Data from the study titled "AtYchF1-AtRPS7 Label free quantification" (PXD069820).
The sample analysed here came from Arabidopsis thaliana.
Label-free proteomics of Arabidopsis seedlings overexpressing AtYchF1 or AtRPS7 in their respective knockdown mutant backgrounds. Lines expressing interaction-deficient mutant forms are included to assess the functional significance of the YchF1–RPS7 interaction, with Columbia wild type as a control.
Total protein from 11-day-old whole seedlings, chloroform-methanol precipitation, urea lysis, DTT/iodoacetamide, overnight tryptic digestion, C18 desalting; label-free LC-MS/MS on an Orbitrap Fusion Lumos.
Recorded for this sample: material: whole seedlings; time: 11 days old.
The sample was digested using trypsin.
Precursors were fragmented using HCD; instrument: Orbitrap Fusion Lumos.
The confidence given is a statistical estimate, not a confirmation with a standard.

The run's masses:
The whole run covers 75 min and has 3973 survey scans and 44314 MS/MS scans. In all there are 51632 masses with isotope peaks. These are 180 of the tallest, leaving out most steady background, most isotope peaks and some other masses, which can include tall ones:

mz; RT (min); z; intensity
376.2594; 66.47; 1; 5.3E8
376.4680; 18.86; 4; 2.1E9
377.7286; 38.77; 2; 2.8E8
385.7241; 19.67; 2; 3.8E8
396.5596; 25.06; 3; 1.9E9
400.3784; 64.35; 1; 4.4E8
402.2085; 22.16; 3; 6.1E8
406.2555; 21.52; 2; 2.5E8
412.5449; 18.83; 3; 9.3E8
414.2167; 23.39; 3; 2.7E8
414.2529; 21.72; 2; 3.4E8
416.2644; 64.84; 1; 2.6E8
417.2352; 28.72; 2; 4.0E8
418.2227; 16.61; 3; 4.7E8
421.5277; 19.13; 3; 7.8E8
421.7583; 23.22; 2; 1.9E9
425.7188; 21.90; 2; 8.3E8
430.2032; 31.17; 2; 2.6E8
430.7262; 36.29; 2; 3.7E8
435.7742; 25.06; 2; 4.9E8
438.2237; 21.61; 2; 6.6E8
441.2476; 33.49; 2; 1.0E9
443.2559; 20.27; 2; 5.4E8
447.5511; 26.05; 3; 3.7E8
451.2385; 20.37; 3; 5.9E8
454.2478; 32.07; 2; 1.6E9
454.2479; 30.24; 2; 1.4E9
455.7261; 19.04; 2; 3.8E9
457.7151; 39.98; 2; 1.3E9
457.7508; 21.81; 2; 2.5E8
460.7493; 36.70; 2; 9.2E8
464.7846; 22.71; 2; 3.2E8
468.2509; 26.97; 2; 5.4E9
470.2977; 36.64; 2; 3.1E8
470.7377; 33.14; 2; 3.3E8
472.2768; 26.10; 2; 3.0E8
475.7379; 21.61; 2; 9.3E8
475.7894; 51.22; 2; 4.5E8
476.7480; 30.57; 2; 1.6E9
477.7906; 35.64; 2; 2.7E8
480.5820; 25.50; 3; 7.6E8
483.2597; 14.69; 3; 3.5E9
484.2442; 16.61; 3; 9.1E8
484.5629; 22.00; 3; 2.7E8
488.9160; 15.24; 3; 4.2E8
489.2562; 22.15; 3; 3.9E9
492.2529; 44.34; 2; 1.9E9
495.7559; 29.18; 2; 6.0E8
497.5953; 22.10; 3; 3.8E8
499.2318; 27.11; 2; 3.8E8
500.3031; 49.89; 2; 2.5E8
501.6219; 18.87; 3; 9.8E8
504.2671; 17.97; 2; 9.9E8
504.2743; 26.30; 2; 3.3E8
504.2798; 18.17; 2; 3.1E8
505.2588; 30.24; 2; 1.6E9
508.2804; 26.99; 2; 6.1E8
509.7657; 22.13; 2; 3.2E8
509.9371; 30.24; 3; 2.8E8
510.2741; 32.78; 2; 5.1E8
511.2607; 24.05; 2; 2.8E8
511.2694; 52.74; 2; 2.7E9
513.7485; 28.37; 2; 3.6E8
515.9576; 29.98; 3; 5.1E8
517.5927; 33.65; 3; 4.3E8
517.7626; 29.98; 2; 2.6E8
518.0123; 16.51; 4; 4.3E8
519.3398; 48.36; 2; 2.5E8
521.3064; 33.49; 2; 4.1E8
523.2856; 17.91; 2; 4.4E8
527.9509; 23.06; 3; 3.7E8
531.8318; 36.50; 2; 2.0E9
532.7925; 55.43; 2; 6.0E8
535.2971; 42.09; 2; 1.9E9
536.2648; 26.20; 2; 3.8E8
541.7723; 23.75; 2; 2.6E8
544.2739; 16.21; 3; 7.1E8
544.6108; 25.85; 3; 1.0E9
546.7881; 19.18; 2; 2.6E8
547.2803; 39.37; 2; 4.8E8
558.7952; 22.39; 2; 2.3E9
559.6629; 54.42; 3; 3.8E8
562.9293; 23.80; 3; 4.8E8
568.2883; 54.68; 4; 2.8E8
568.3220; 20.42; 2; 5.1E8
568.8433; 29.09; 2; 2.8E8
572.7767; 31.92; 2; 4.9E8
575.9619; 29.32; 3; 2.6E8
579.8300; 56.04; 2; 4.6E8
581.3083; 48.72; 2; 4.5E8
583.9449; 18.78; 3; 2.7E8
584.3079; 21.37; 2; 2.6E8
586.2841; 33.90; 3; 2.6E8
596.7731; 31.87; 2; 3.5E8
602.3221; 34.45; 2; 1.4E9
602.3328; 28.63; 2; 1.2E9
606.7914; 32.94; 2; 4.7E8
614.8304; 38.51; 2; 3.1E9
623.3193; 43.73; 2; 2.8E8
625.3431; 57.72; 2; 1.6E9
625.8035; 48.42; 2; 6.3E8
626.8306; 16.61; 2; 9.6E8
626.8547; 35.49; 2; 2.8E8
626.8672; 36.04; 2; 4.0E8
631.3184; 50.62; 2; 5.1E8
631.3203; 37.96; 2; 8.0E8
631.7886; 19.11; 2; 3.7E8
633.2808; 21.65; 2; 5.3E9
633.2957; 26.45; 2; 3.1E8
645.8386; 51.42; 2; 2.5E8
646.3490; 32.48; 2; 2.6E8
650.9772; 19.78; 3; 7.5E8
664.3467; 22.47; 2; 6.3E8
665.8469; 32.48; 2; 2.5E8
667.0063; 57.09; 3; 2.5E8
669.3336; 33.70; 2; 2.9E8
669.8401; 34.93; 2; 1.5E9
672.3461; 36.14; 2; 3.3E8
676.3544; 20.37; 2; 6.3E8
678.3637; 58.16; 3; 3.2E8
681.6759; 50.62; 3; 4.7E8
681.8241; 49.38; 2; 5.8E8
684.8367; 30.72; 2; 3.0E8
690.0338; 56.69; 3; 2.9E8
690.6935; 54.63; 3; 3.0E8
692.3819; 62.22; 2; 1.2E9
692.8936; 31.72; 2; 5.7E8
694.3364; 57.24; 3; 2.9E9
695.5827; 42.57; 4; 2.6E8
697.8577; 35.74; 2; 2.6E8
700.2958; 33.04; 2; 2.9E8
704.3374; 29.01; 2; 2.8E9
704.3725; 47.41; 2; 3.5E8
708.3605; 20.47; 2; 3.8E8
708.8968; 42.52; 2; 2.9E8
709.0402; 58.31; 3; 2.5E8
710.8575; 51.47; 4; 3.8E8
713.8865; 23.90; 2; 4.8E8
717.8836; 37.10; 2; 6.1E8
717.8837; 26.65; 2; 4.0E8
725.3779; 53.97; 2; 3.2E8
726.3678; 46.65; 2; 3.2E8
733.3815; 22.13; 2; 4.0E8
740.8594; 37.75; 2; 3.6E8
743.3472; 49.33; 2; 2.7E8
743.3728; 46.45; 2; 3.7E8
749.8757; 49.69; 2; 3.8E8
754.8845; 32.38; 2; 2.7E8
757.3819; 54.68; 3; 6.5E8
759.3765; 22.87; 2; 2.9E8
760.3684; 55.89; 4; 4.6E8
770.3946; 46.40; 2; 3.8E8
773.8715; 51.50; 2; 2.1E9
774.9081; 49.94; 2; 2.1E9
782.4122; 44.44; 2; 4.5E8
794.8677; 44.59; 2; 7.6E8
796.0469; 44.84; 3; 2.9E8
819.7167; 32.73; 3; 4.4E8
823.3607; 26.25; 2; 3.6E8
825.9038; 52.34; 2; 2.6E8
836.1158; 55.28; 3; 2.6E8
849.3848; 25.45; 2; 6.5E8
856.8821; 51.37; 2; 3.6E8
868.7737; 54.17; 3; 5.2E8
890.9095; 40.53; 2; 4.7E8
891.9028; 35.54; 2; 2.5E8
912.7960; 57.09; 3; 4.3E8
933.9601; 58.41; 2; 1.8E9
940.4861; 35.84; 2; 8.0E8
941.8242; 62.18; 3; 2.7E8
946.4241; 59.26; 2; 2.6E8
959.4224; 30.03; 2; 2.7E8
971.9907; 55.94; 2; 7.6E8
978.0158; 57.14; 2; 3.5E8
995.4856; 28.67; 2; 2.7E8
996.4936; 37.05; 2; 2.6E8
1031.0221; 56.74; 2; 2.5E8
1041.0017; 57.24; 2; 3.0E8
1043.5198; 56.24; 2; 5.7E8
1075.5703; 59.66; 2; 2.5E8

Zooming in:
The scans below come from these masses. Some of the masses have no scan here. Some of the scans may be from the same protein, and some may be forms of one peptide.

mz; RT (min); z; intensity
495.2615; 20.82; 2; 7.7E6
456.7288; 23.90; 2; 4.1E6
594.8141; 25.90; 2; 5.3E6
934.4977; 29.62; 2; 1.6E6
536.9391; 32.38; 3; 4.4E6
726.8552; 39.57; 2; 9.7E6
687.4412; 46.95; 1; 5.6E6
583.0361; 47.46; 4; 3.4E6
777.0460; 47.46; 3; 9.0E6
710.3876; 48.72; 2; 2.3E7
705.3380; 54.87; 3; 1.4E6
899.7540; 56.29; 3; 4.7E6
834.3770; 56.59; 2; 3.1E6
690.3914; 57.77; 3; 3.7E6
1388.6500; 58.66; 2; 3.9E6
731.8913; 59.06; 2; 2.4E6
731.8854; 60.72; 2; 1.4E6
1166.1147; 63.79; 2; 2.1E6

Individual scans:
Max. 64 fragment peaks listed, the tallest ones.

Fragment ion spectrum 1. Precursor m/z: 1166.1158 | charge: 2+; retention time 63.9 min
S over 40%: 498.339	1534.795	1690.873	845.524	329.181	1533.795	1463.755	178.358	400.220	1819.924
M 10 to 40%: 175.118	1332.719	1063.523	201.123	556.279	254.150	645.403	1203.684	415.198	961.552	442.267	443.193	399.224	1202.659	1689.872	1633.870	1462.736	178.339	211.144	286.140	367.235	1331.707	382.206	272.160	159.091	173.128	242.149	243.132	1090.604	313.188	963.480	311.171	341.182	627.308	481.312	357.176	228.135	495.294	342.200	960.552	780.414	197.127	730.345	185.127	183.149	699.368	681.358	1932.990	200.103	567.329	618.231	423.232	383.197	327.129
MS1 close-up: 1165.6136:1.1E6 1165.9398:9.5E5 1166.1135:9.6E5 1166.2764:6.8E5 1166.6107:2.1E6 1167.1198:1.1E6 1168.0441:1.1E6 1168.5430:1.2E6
Annotated peaks: y1+ at 175.118, y4+ at 498.339, y5+ at 645.403, y7+ at 845.524, y8+ at 960.552, y10+ at 1202.659, y11+ at 1331.707, y12+ at 1462.736, y13+ at 1533.795, y15+ at 1689.872, b2+ at 201.123, b3+ at 329.181, b4+ at 400.220, b7+ at 699.368, y4-NH3+ at 481.312, b3-H2O+ at 311.171, b4-H2O+ at 382.206, b4-NH3+ at 383.197, b5-H2O+ at 495.294, b7-H2O+ at 681.358, b8-H2O+ at 780.414, a2+ at 173.128, GVA internal at 228.135, EGV internal at 286.140, IQA internal at 313.188, EGVA internal at 357.176, LEGV internal at 399.224, y11+ M+1 at 1332.719, y13+ M+1 at 1534.795
Matches:
* SIQALEGVAMELEDSLFPLLR (confidence 0.99)

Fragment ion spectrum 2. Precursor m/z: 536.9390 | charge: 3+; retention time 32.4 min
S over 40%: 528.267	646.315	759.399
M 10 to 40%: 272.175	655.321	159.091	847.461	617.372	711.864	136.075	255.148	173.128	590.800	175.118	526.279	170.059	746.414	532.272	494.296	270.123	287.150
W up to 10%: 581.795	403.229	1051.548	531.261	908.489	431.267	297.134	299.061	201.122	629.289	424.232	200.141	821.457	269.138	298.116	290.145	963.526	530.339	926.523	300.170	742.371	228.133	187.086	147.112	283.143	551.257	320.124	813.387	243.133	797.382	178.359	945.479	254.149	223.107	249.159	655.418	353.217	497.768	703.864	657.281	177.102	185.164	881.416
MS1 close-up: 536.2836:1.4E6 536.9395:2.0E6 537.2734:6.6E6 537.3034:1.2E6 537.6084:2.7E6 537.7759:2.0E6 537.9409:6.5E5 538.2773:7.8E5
Annotated peaks: y1+ at 175.118, y3+ at 431.267, y4+ at 530.339, y5+ at 617.372, y6+ at 746.414, y7+ at 847.461, y7++ at 424.232, y8++ at 497.768, y9+ at 1051.548, y9++ at 526.279, y10++ at 590.800, y11++ at 655.321, y12++ at 711.864, b2+ at 300.170, y10-H2O++ at 581.795, y11-H2O++ at 646.315, a2+ at 272.175, p-NH3+++ at 531.261, VQ internal at 228.133, LE internal at 243.133, Imm-W at 159.091
Matches:
* WLEEGFTESVQKR (confidence 0.99)

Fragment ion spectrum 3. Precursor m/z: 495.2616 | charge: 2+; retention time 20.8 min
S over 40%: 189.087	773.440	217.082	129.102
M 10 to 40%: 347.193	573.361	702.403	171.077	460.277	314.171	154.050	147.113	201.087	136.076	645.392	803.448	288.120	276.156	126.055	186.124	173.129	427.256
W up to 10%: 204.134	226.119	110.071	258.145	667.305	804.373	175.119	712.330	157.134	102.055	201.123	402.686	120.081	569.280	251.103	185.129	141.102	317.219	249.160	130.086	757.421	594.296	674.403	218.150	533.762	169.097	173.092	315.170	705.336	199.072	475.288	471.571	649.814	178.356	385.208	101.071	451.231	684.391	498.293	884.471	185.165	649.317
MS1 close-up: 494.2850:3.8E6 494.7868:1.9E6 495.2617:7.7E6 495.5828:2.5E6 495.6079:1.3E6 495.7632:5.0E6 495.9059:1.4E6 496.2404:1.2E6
Annotated peaks: y1+ at 147.113, y2+ at 276.156, y3+ at 347.193, y4+ at 460.277, y5+ at 573.361, y6+ at 702.403, y7+ at 773.440, b2+ at 217.082, b3+ at 288.120, y1-H2O+ at 129.102, y1-NH3+ at 130.086, y2-H2O+ at 258.145, y6-H2O+ at 684.391, y8-H2O+ at 884.471, b2-H2O+ at 199.072, a2+ at 189.087, LA-CO internal at 157.134, EA-CO internal at 173.092, LA internal at 185.129, EA internal at 201.087, AEL internal at 314.171, AELL internal at 427.256, Imm-E at 102.055
Matches:
* SEAELLAEK (confidence 0.99)

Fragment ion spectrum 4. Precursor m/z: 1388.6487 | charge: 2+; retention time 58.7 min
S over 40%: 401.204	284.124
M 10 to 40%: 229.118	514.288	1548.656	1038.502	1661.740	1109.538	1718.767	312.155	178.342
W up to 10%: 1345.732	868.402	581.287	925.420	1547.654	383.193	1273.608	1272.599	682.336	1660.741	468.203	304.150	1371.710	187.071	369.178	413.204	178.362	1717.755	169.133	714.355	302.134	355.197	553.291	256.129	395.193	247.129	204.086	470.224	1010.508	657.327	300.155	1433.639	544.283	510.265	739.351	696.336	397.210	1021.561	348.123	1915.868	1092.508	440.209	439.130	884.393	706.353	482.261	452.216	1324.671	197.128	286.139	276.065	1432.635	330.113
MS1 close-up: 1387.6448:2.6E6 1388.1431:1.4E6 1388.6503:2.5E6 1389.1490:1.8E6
Annotated peaks: y2+ at 247.129, y3+ at 304.150, y4+ at 401.204, y5+ at 514.288, b4+ at 468.203, b5+ at 581.287, b6+ at 682.336, b7+ at 739.351, b8+ at 868.402, b9+ at 925.420, b10+ at 1038.502, b11+ at 1109.538, b12+ at 1272.599, b13+ at 1432.635, b14+ at 1547.654, b15+ at 1660.741, b16+ at 1717.755, y2-H2O+ at 229.118, y3-H2O+ at 286.139, y4-H2O+ at 383.193, y16-H2O+ at 1718.767, a4+ at 440.209, a5+ at 553.291, a10+ at 1010.508, PV-CO internal at 169.133, GE internal at 187.071, PV internal at 197.128, C[+57.0215]D internal at 276.065, PGE internal at 284.124, EGI internal at 300.155, PVD internal at 312.155, DTM-H2O internal at 330.113, DTM internal at 348.123, GPVD internal at 369.178, LPGE internal at 397.210, PVDT internal at 413.204, YC[+57.0215]D internal at 439.130, PVDTML internal at 657.327, b12+ M+1 at 1273.608, b13+ M+1 at 1433.639, b14+ M+1 at 1548.656, b15+ M+1 at 1661.740
Matches:
* C[+57.0215]VAHLTGEGIAYC[+57.0215]DLGPVDTMLPGEV selected as M+2 (confidence 0.99)

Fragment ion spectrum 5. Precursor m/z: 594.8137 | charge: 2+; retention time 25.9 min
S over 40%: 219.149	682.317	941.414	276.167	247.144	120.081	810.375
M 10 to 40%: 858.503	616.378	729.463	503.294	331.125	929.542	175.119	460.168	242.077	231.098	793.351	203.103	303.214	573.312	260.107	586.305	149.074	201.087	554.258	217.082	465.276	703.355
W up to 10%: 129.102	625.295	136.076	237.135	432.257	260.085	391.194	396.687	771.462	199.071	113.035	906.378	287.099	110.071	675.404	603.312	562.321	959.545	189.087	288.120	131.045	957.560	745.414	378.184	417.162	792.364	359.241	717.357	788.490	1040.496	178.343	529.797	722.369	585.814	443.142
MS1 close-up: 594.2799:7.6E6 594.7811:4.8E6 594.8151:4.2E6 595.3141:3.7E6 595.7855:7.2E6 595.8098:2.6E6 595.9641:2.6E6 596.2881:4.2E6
Annotated peaks: y1+ at 175.119, y2+ at 303.214, y3+ at 432.257, y4+ at 503.294, y5+ at 616.378, y6+ at 729.463, y7+ at 858.503, y8+ at 929.542, y8++ at 465.276, y9++ at 529.797, b1+ at 131.045, b2+ at 260.085, b3+ at 331.125, b4+ at 460.168, b2-H2O+ at 242.077, p-H2O++ at 585.814, p-NH3++ at 586.305
Matches:
* [+43.0058]-SEAELLAEKR (confidence 0.90)

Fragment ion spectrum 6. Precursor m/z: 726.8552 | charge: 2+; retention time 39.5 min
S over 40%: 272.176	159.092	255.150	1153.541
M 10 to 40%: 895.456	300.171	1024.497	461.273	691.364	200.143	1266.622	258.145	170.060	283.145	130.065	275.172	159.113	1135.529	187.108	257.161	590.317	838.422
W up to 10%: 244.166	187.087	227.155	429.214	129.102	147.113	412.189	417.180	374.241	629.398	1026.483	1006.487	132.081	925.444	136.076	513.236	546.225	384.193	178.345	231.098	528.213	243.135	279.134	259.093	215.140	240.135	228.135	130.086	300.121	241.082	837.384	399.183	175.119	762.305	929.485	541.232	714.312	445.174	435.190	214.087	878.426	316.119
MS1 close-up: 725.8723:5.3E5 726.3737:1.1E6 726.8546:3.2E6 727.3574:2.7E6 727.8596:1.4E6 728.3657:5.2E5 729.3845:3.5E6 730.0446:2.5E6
Against scan 2, this peptide measures about 156.10 Da lighter. Recurring here: that scan's b2+. Moved by the same mass: scan 2's y3+ to 275.172 (y2+ here), y4+ to 374.241 (y3+ here), y5+ to 461.273 (y4+ here), y6+ to 590.317 (y5+ here), y7+ to 691.364 (y6+ here).
Annotated peaks: y1+ at 147.113, y2+ at 275.172, y3+ at 374.241, y4+ at 461.273, y5+ at 590.317, y6+ at 691.364, y8+ at 895.456, y9+ at 1024.497, y10+ at 1153.541, y11+ at 1266.622, b2+ at 300.171, b3+ at 429.214, y1-H2O+ at 129.102, y1-NH3+ at 130.086, y2-H2O+ at 257.161, y2-NH3+ at 258.145, y8-NH3+ at 878.426, y9-H2O+ at 1006.487, y10-H2O+ at 1135.529, a2+ at 272.176, SV-CO internal at 159.113, SV internal at 187.108, LE-CO internal at 215.140, VQ internal at 228.135, TE internal at 231.098, EE-H2O internal at 241.082, LE internal at 243.135, EE internal at 259.093, EGFT internal at 435.190, Imm-W at 159.092
Matches:
* WLEEGFTESVQK (confidence 0.99)

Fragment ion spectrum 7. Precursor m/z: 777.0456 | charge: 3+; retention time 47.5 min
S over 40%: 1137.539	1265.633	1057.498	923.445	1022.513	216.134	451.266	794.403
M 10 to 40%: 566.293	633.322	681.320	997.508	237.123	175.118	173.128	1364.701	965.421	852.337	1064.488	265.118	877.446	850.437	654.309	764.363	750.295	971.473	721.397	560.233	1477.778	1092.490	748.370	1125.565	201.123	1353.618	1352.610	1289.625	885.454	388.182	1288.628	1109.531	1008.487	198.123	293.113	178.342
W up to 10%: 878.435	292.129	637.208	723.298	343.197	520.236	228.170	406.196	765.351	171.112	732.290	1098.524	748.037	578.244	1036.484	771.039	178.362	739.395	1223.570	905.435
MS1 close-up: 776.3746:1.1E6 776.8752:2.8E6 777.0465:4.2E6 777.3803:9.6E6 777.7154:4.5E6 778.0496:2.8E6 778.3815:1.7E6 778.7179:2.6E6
Annotated peaks: y1+ at 175.118, y3+ at 451.266, y4+ at 566.293, y5+ at 681.320, y6+ at 794.403, y7+ at 923.445, y8+ at 1022.513, y9+ at 1137.539, y10+ at 1265.633, y10++ at 633.322, y11+ at 1364.701, y12+ at 1477.778, y12++ at 739.395, y14++ at 885.454, y16++ at 971.473, y18++ at 1057.498, y19+++ at 748.037, b2+ at 216.134, b4+ at 388.182, b6+ at 560.233, b7+ at 723.298, b8+ at 852.337, b9+ at 965.421, b10+ at 1064.488, b12++ at 654.309, y7-H2O+ at 905.435, b2-H2O+ at 198.123, p-H2O+++ at 771.039, VK internal at 228.170, YE-CO internal at 265.118, YE internal at 293.113, VKD internal at 343.197, YEL internal at 406.196, y19+++ M+1 at 748.370
Matches:
* SKGDGDYELVKDVEIDDYLR (confidence 0.99)
Likely co-fragmented peptide: TVENTMLMLTEDR (2+), giving b2+ at 201.123, y4+ at 520.236, y6+ at 764.363, y7+ at 877.446, y8+ at 1008.487, y9+ at 1109.531, y10+ at 1223.570, y11+ at 1352.610

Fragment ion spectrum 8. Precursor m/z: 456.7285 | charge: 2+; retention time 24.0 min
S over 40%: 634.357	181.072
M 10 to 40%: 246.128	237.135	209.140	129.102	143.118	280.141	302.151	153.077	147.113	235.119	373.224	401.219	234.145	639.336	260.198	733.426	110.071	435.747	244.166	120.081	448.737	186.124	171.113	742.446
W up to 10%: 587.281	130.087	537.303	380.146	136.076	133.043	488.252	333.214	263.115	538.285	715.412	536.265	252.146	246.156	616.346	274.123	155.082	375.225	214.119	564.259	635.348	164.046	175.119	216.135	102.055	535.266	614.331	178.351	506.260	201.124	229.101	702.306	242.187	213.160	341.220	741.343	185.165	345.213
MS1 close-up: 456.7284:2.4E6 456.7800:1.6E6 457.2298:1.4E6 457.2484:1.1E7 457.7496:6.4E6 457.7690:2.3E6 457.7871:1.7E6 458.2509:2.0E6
Annotated peaks: y1+ at 147.113, y2+ at 260.198, y3+ at 375.225, y4+ at 538.285, y5+ at 639.336, b2+ at 274.123, y1-H2O+ at 129.102, y1-NH3+ at 130.087, y2-H2O+ at 242.187, a1+ at 133.043, a2+ at 246.128, Imm-Y at 136.076
Matches:
* C[+57.0215]LTYDLK (confidence 0.90)

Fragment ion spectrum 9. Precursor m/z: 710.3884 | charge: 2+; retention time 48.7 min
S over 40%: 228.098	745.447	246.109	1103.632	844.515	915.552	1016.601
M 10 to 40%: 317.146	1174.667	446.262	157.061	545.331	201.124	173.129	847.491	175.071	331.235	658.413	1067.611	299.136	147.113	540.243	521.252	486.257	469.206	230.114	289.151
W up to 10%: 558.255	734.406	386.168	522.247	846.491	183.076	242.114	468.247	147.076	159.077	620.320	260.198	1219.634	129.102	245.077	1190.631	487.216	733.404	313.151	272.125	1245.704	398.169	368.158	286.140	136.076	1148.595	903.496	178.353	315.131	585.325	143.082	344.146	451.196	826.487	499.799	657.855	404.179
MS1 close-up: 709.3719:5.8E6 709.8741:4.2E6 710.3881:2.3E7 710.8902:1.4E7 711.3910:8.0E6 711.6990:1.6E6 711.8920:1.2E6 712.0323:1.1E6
Annotated peaks: y1+ at 147.113, y2+ at 260.198, y3+ at 331.235, y4+ at 446.262, y5+ at 545.331, y6+ at 658.413, y7+ at 745.447, y8+ at 844.515, y9+ at 915.552, y10+ at 1016.601, y11+ at 1103.632, y12+ at 1174.667, y13+ at 1245.704, b2+ at 175.071, b3+ at 246.109, b4+ at 317.146, b5+ at 404.179, y1-H2O+ at 129.102, y10-H2O++ at 499.799, b2-H2O+ at 157.061, b3-H2O+ at 228.098, b4-H2O+ at 299.136, b5-H2O+ at 386.168, b6-H2O+ at 487.216, b7-H2O+ at 558.255, a2+ at 147.076, a4+ at 289.151, AA internal at 143.082, SA internal at 159.077, SI-CO internal at 173.129, SI internal at 201.124, SAA internal at 230.114, VDA internal at 286.140
Matches:
* SSAASTAVSIVDAIK (confidence 0.99)
Likely co-fragmented peptide: EVDEVLLVGGMTR (2+), giving b3+ at 344.146, y5+ at 521.252, y6+ at 620.320, y7+ at 733.404, y8+ at 846.491

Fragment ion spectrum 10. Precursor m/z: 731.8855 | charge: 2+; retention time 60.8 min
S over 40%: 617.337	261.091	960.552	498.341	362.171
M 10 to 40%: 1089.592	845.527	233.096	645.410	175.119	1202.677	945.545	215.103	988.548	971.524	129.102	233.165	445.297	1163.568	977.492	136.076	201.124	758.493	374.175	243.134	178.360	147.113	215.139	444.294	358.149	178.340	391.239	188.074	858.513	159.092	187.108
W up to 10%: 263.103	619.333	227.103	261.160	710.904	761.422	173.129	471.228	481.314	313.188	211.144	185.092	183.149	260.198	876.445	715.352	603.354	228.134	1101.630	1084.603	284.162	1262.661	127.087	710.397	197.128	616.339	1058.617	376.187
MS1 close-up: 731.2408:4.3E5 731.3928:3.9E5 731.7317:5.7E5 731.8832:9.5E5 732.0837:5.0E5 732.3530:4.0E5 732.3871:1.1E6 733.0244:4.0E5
Against scan 1, this peptide measures about 868.46 Da lighter. The peaks in common include scan 1's y1+, y4+, y5+, y7+, y8+ and y10+.
Annotated peaks: y1+ at 175.119, y4+ at 498.341, y5+ at 645.410, y6+ at 758.493, y7+ at 845.527, y8+ at 960.552, y9+ at 1089.592, y10+ at 1202.677, b2+ at 261.091, b3+ at 374.175, y4-NH3+ at 481.314, a2+ at 233.096
Matches:
* MELEDSLFPLLR (confidence 0.99)

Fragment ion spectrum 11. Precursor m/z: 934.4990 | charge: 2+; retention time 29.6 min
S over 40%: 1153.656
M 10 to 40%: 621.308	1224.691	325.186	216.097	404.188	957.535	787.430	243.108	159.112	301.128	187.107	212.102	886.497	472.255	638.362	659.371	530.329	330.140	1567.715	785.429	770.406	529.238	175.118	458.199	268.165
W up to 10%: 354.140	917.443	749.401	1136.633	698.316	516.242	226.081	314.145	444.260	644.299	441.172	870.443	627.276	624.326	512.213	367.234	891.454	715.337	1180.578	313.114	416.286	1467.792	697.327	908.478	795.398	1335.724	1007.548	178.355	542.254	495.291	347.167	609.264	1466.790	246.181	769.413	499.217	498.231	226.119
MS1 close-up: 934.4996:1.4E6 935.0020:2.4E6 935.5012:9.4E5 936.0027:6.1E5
Annotated peaks: y2+ at 246.181, y4+ at 416.286, y5+ at 530.329, y6+ at 659.371, y7+ at 787.430, y8+ at 886.497, y9+ at 957.535, y11+ at 1153.656, y12+ at 1224.691, b2+ at 187.107, b5+ at 516.242, b6+ at 644.299, b7+ at 715.337, y7-H2O+ at 769.413, y7-NH3+ at 770.406, y11-NH3+ at 1136.633, y13-NH3+ at 1335.724, b5-H2O+ at 498.231, b5-NH3+ at 499.217, b6-NH3+ at 627.276, b7-H2O+ at 697.327, b7-NH3+ at 698.316, a2+ at 159.112, SQ internal at 216.097, QN internal at 243.108, APV internal at 268.165, SQN internal at 330.140, PVAV internal at 367.234, QNSQ internal at 458.199, PVAVQ internal at 495.291
Matches:
* VSQNSQAPVAVQENGLVK (confidence 0.99)

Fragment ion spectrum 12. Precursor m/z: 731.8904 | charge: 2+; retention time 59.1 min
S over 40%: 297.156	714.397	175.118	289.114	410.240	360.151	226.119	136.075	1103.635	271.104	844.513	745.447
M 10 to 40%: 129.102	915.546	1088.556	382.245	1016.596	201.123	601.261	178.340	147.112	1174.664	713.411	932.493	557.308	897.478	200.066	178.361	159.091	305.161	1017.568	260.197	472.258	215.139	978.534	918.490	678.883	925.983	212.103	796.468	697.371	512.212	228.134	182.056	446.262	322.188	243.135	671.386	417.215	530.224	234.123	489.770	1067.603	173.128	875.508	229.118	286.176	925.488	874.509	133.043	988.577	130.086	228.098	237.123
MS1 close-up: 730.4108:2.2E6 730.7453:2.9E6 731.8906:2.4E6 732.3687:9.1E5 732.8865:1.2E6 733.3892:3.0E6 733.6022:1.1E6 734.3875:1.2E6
Compared with scan 9, the neutral mass is about 43.00 Da heavier. Recurring here: scan 9's y2+, y4+, y7+, y8+, y9+, y10+, y11+ and y12+. Shifted by that mass: scan 9's b3+ to 289.114, b4+ to 360.151.
Annotated peaks: y1+ at 147.112, y2+ at 260.197, y4+ at 446.262, y7+ at 745.447, y8+ at 844.513, y9+ at 915.546, y10+ at 1016.596, y11+ at 1103.635, y12+ at 1174.664, b3+ at 289.114, b4+ at 360.151, y1-H2O+ at 129.102, y1-NH3+ at 130.086, b2-H2O+ at 200.066, b3-H2O+ at 271.104, b6-H2O+ at 530.224, b7-H2O+ at 601.261
Matches:
* [+43.0058]-SSAASTAVSIVDAIK (confidence 0.90)

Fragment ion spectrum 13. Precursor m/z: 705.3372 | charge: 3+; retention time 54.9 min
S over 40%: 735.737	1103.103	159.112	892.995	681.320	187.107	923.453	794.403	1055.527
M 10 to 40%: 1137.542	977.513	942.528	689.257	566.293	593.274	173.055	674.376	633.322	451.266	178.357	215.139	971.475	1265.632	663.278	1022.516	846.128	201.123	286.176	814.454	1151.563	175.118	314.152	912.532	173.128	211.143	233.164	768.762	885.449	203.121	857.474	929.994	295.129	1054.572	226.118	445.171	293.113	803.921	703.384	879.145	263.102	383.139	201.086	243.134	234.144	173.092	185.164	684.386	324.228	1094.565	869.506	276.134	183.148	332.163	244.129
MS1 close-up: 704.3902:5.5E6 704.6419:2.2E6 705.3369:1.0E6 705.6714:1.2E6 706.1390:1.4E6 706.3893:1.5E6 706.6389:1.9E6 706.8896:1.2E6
Compared with scan 7, the neutral mass is about 215.13 Da lighter. The peaks in common include that scan's y6+, y7+, y8+, y9+, y10+, y10++, y14++ and y16++. Shifted by that mass: that scan's b4+ to 173.055 (b2+ here).
Annotated peaks: y1+ at 175.118, y3+ at 451.266, y4+ at 566.293, y5+ at 681.320, y6+ at 794.403, y7+ at 923.453, y8+ at 1022.516, y9+ at 1137.542, y10+ at 1265.632, y10++ at 633.322, y13++ at 803.921, y14++ at 885.449, y16++ at 971.475, b2+ at 173.055
Matches:
* GDGDYELVKDVEIDDYLR (confidence 0.99)

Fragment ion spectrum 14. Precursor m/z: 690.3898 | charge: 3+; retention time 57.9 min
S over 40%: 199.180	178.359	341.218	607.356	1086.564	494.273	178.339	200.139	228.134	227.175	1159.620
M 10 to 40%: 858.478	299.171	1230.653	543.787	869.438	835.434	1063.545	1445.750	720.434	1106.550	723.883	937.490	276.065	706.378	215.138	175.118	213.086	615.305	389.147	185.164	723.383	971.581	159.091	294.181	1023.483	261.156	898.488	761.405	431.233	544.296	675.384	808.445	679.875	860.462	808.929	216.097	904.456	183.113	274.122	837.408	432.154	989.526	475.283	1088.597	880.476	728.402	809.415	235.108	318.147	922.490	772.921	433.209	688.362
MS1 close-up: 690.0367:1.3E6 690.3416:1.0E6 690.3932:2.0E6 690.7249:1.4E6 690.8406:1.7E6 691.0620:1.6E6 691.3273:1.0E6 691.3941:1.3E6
Annotated peaks: y2+ at 294.181, y7+ at 858.478, y8+ at 971.581, y10+ at 1159.620, y11+ at 1230.653, y13++ at 679.875, y14+ at 1445.750, y14++ at 723.383, y15++ at 772.921, y16++ at 808.445, b2+ at 227.175, b3+ at 341.218, a2+ at 199.180, SGA internal at 216.097, NIA internal at 299.171, y14++ M+1 at 723.883
Matches:
* LINIAVSGAAGMISNHLLFK (confidence 0.99)

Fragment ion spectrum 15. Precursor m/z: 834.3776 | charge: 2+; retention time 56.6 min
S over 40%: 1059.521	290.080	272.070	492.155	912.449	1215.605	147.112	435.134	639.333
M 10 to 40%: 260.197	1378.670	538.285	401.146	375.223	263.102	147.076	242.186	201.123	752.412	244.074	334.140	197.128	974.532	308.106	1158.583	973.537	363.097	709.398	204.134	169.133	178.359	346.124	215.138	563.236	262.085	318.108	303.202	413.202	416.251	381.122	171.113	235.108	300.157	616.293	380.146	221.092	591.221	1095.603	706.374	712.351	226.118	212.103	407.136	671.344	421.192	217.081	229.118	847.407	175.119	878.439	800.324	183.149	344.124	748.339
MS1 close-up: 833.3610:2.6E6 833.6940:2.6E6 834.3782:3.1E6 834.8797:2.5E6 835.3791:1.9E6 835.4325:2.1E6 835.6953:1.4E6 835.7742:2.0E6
Relative to scan 8, this peptide measures about 755.30 Da heavier. The peaks in common include scan 8's y1+, y2+, y3+, y4+ and y5+.
Annotated peaks: y1+ at 147.112, y2+ at 260.197, y3+ at 375.223, y4+ at 538.285, y5+ at 639.333, y6+ at 752.412, y7+ at 912.449, y8+ at 1059.521, y9+ at 1158.583, y10+ at 1215.605, y11+ at 1378.670, b2+ at 290.080, y2-H2O+ at 242.186, b2-H2O+ at 272.070, b3-H2O+ at 435.134, b4-H2O+ at 492.155, b5-H2O+ at 591.221, a2+ at 262.085, LT-H2O internal at 197.128, DL-CO internal at 201.123, LT internal at 215.138, YG internal at 221.092, DL internal at 229.118, FC[+57.0215] internal at 308.106, TYD internal at 380.146, C[+57.0215]YG internal at 381.122, FC[+57.0215]L internal at 421.192
Matches:
* EC[+57.0215]YGVFC[+57.0215]LTYDLK (confidence 0.99)

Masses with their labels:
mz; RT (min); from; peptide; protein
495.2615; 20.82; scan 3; SEAELLAEK; At5g58330
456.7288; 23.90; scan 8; C[+57.0215]LTYDLK; At5g58330
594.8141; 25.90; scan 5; [+43.0058]-SEAELLAEKR; At5g58330
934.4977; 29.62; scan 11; VSQNSQAPVAVQENGLVK; At5g58330
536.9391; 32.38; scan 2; WLEEGFTESVQKR; At5g58330
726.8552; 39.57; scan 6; WLEEGFTESVQK; At5g58330
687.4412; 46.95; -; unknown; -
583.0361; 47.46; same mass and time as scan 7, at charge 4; SKGDGDYELVKDVEIDDYLR; At5g58330
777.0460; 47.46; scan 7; SKGDGDYELVKDVEIDDYLR; At5g58330
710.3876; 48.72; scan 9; SSAASTAVSIVDAIK; At5g58330
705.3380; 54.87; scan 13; GDGDYELVKDVEIDDYLR; At5g58330
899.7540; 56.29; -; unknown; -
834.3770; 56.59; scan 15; EC[+57.0215]YGVFC[+57.0215]LTYDLK; At5g58330
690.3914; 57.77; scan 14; LINIAVSGAAGMISNHLLFK; At5g58330
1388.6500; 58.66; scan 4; C[+57.0215]VAHLTGEGIAYC[+57.0215]DLGPVDTMLPGEV selected as M+2; At5g58330
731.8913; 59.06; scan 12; [+43.0058]-SSAASTAVSIVDAIK; At5g58330
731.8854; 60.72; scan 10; MELEDSLFPLLR; At5g58330
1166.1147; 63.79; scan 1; SIQALEGVAMELEDSLFPLLR; At5g58330

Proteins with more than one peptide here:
- Scans 1, 2, 3, 4, 5, 6, 7, 8, 9, 10, 11, 12, 13, 14 and 15: 14 peptides of Malate dehydrogenase [NADP], chloroplastic (At5g58330, Q8H1E2). These scans cover residues 55-72, 76-88, 99-118, 141-161, 309-321, 332-346, 383-402 and 408-443 of its 443 residues.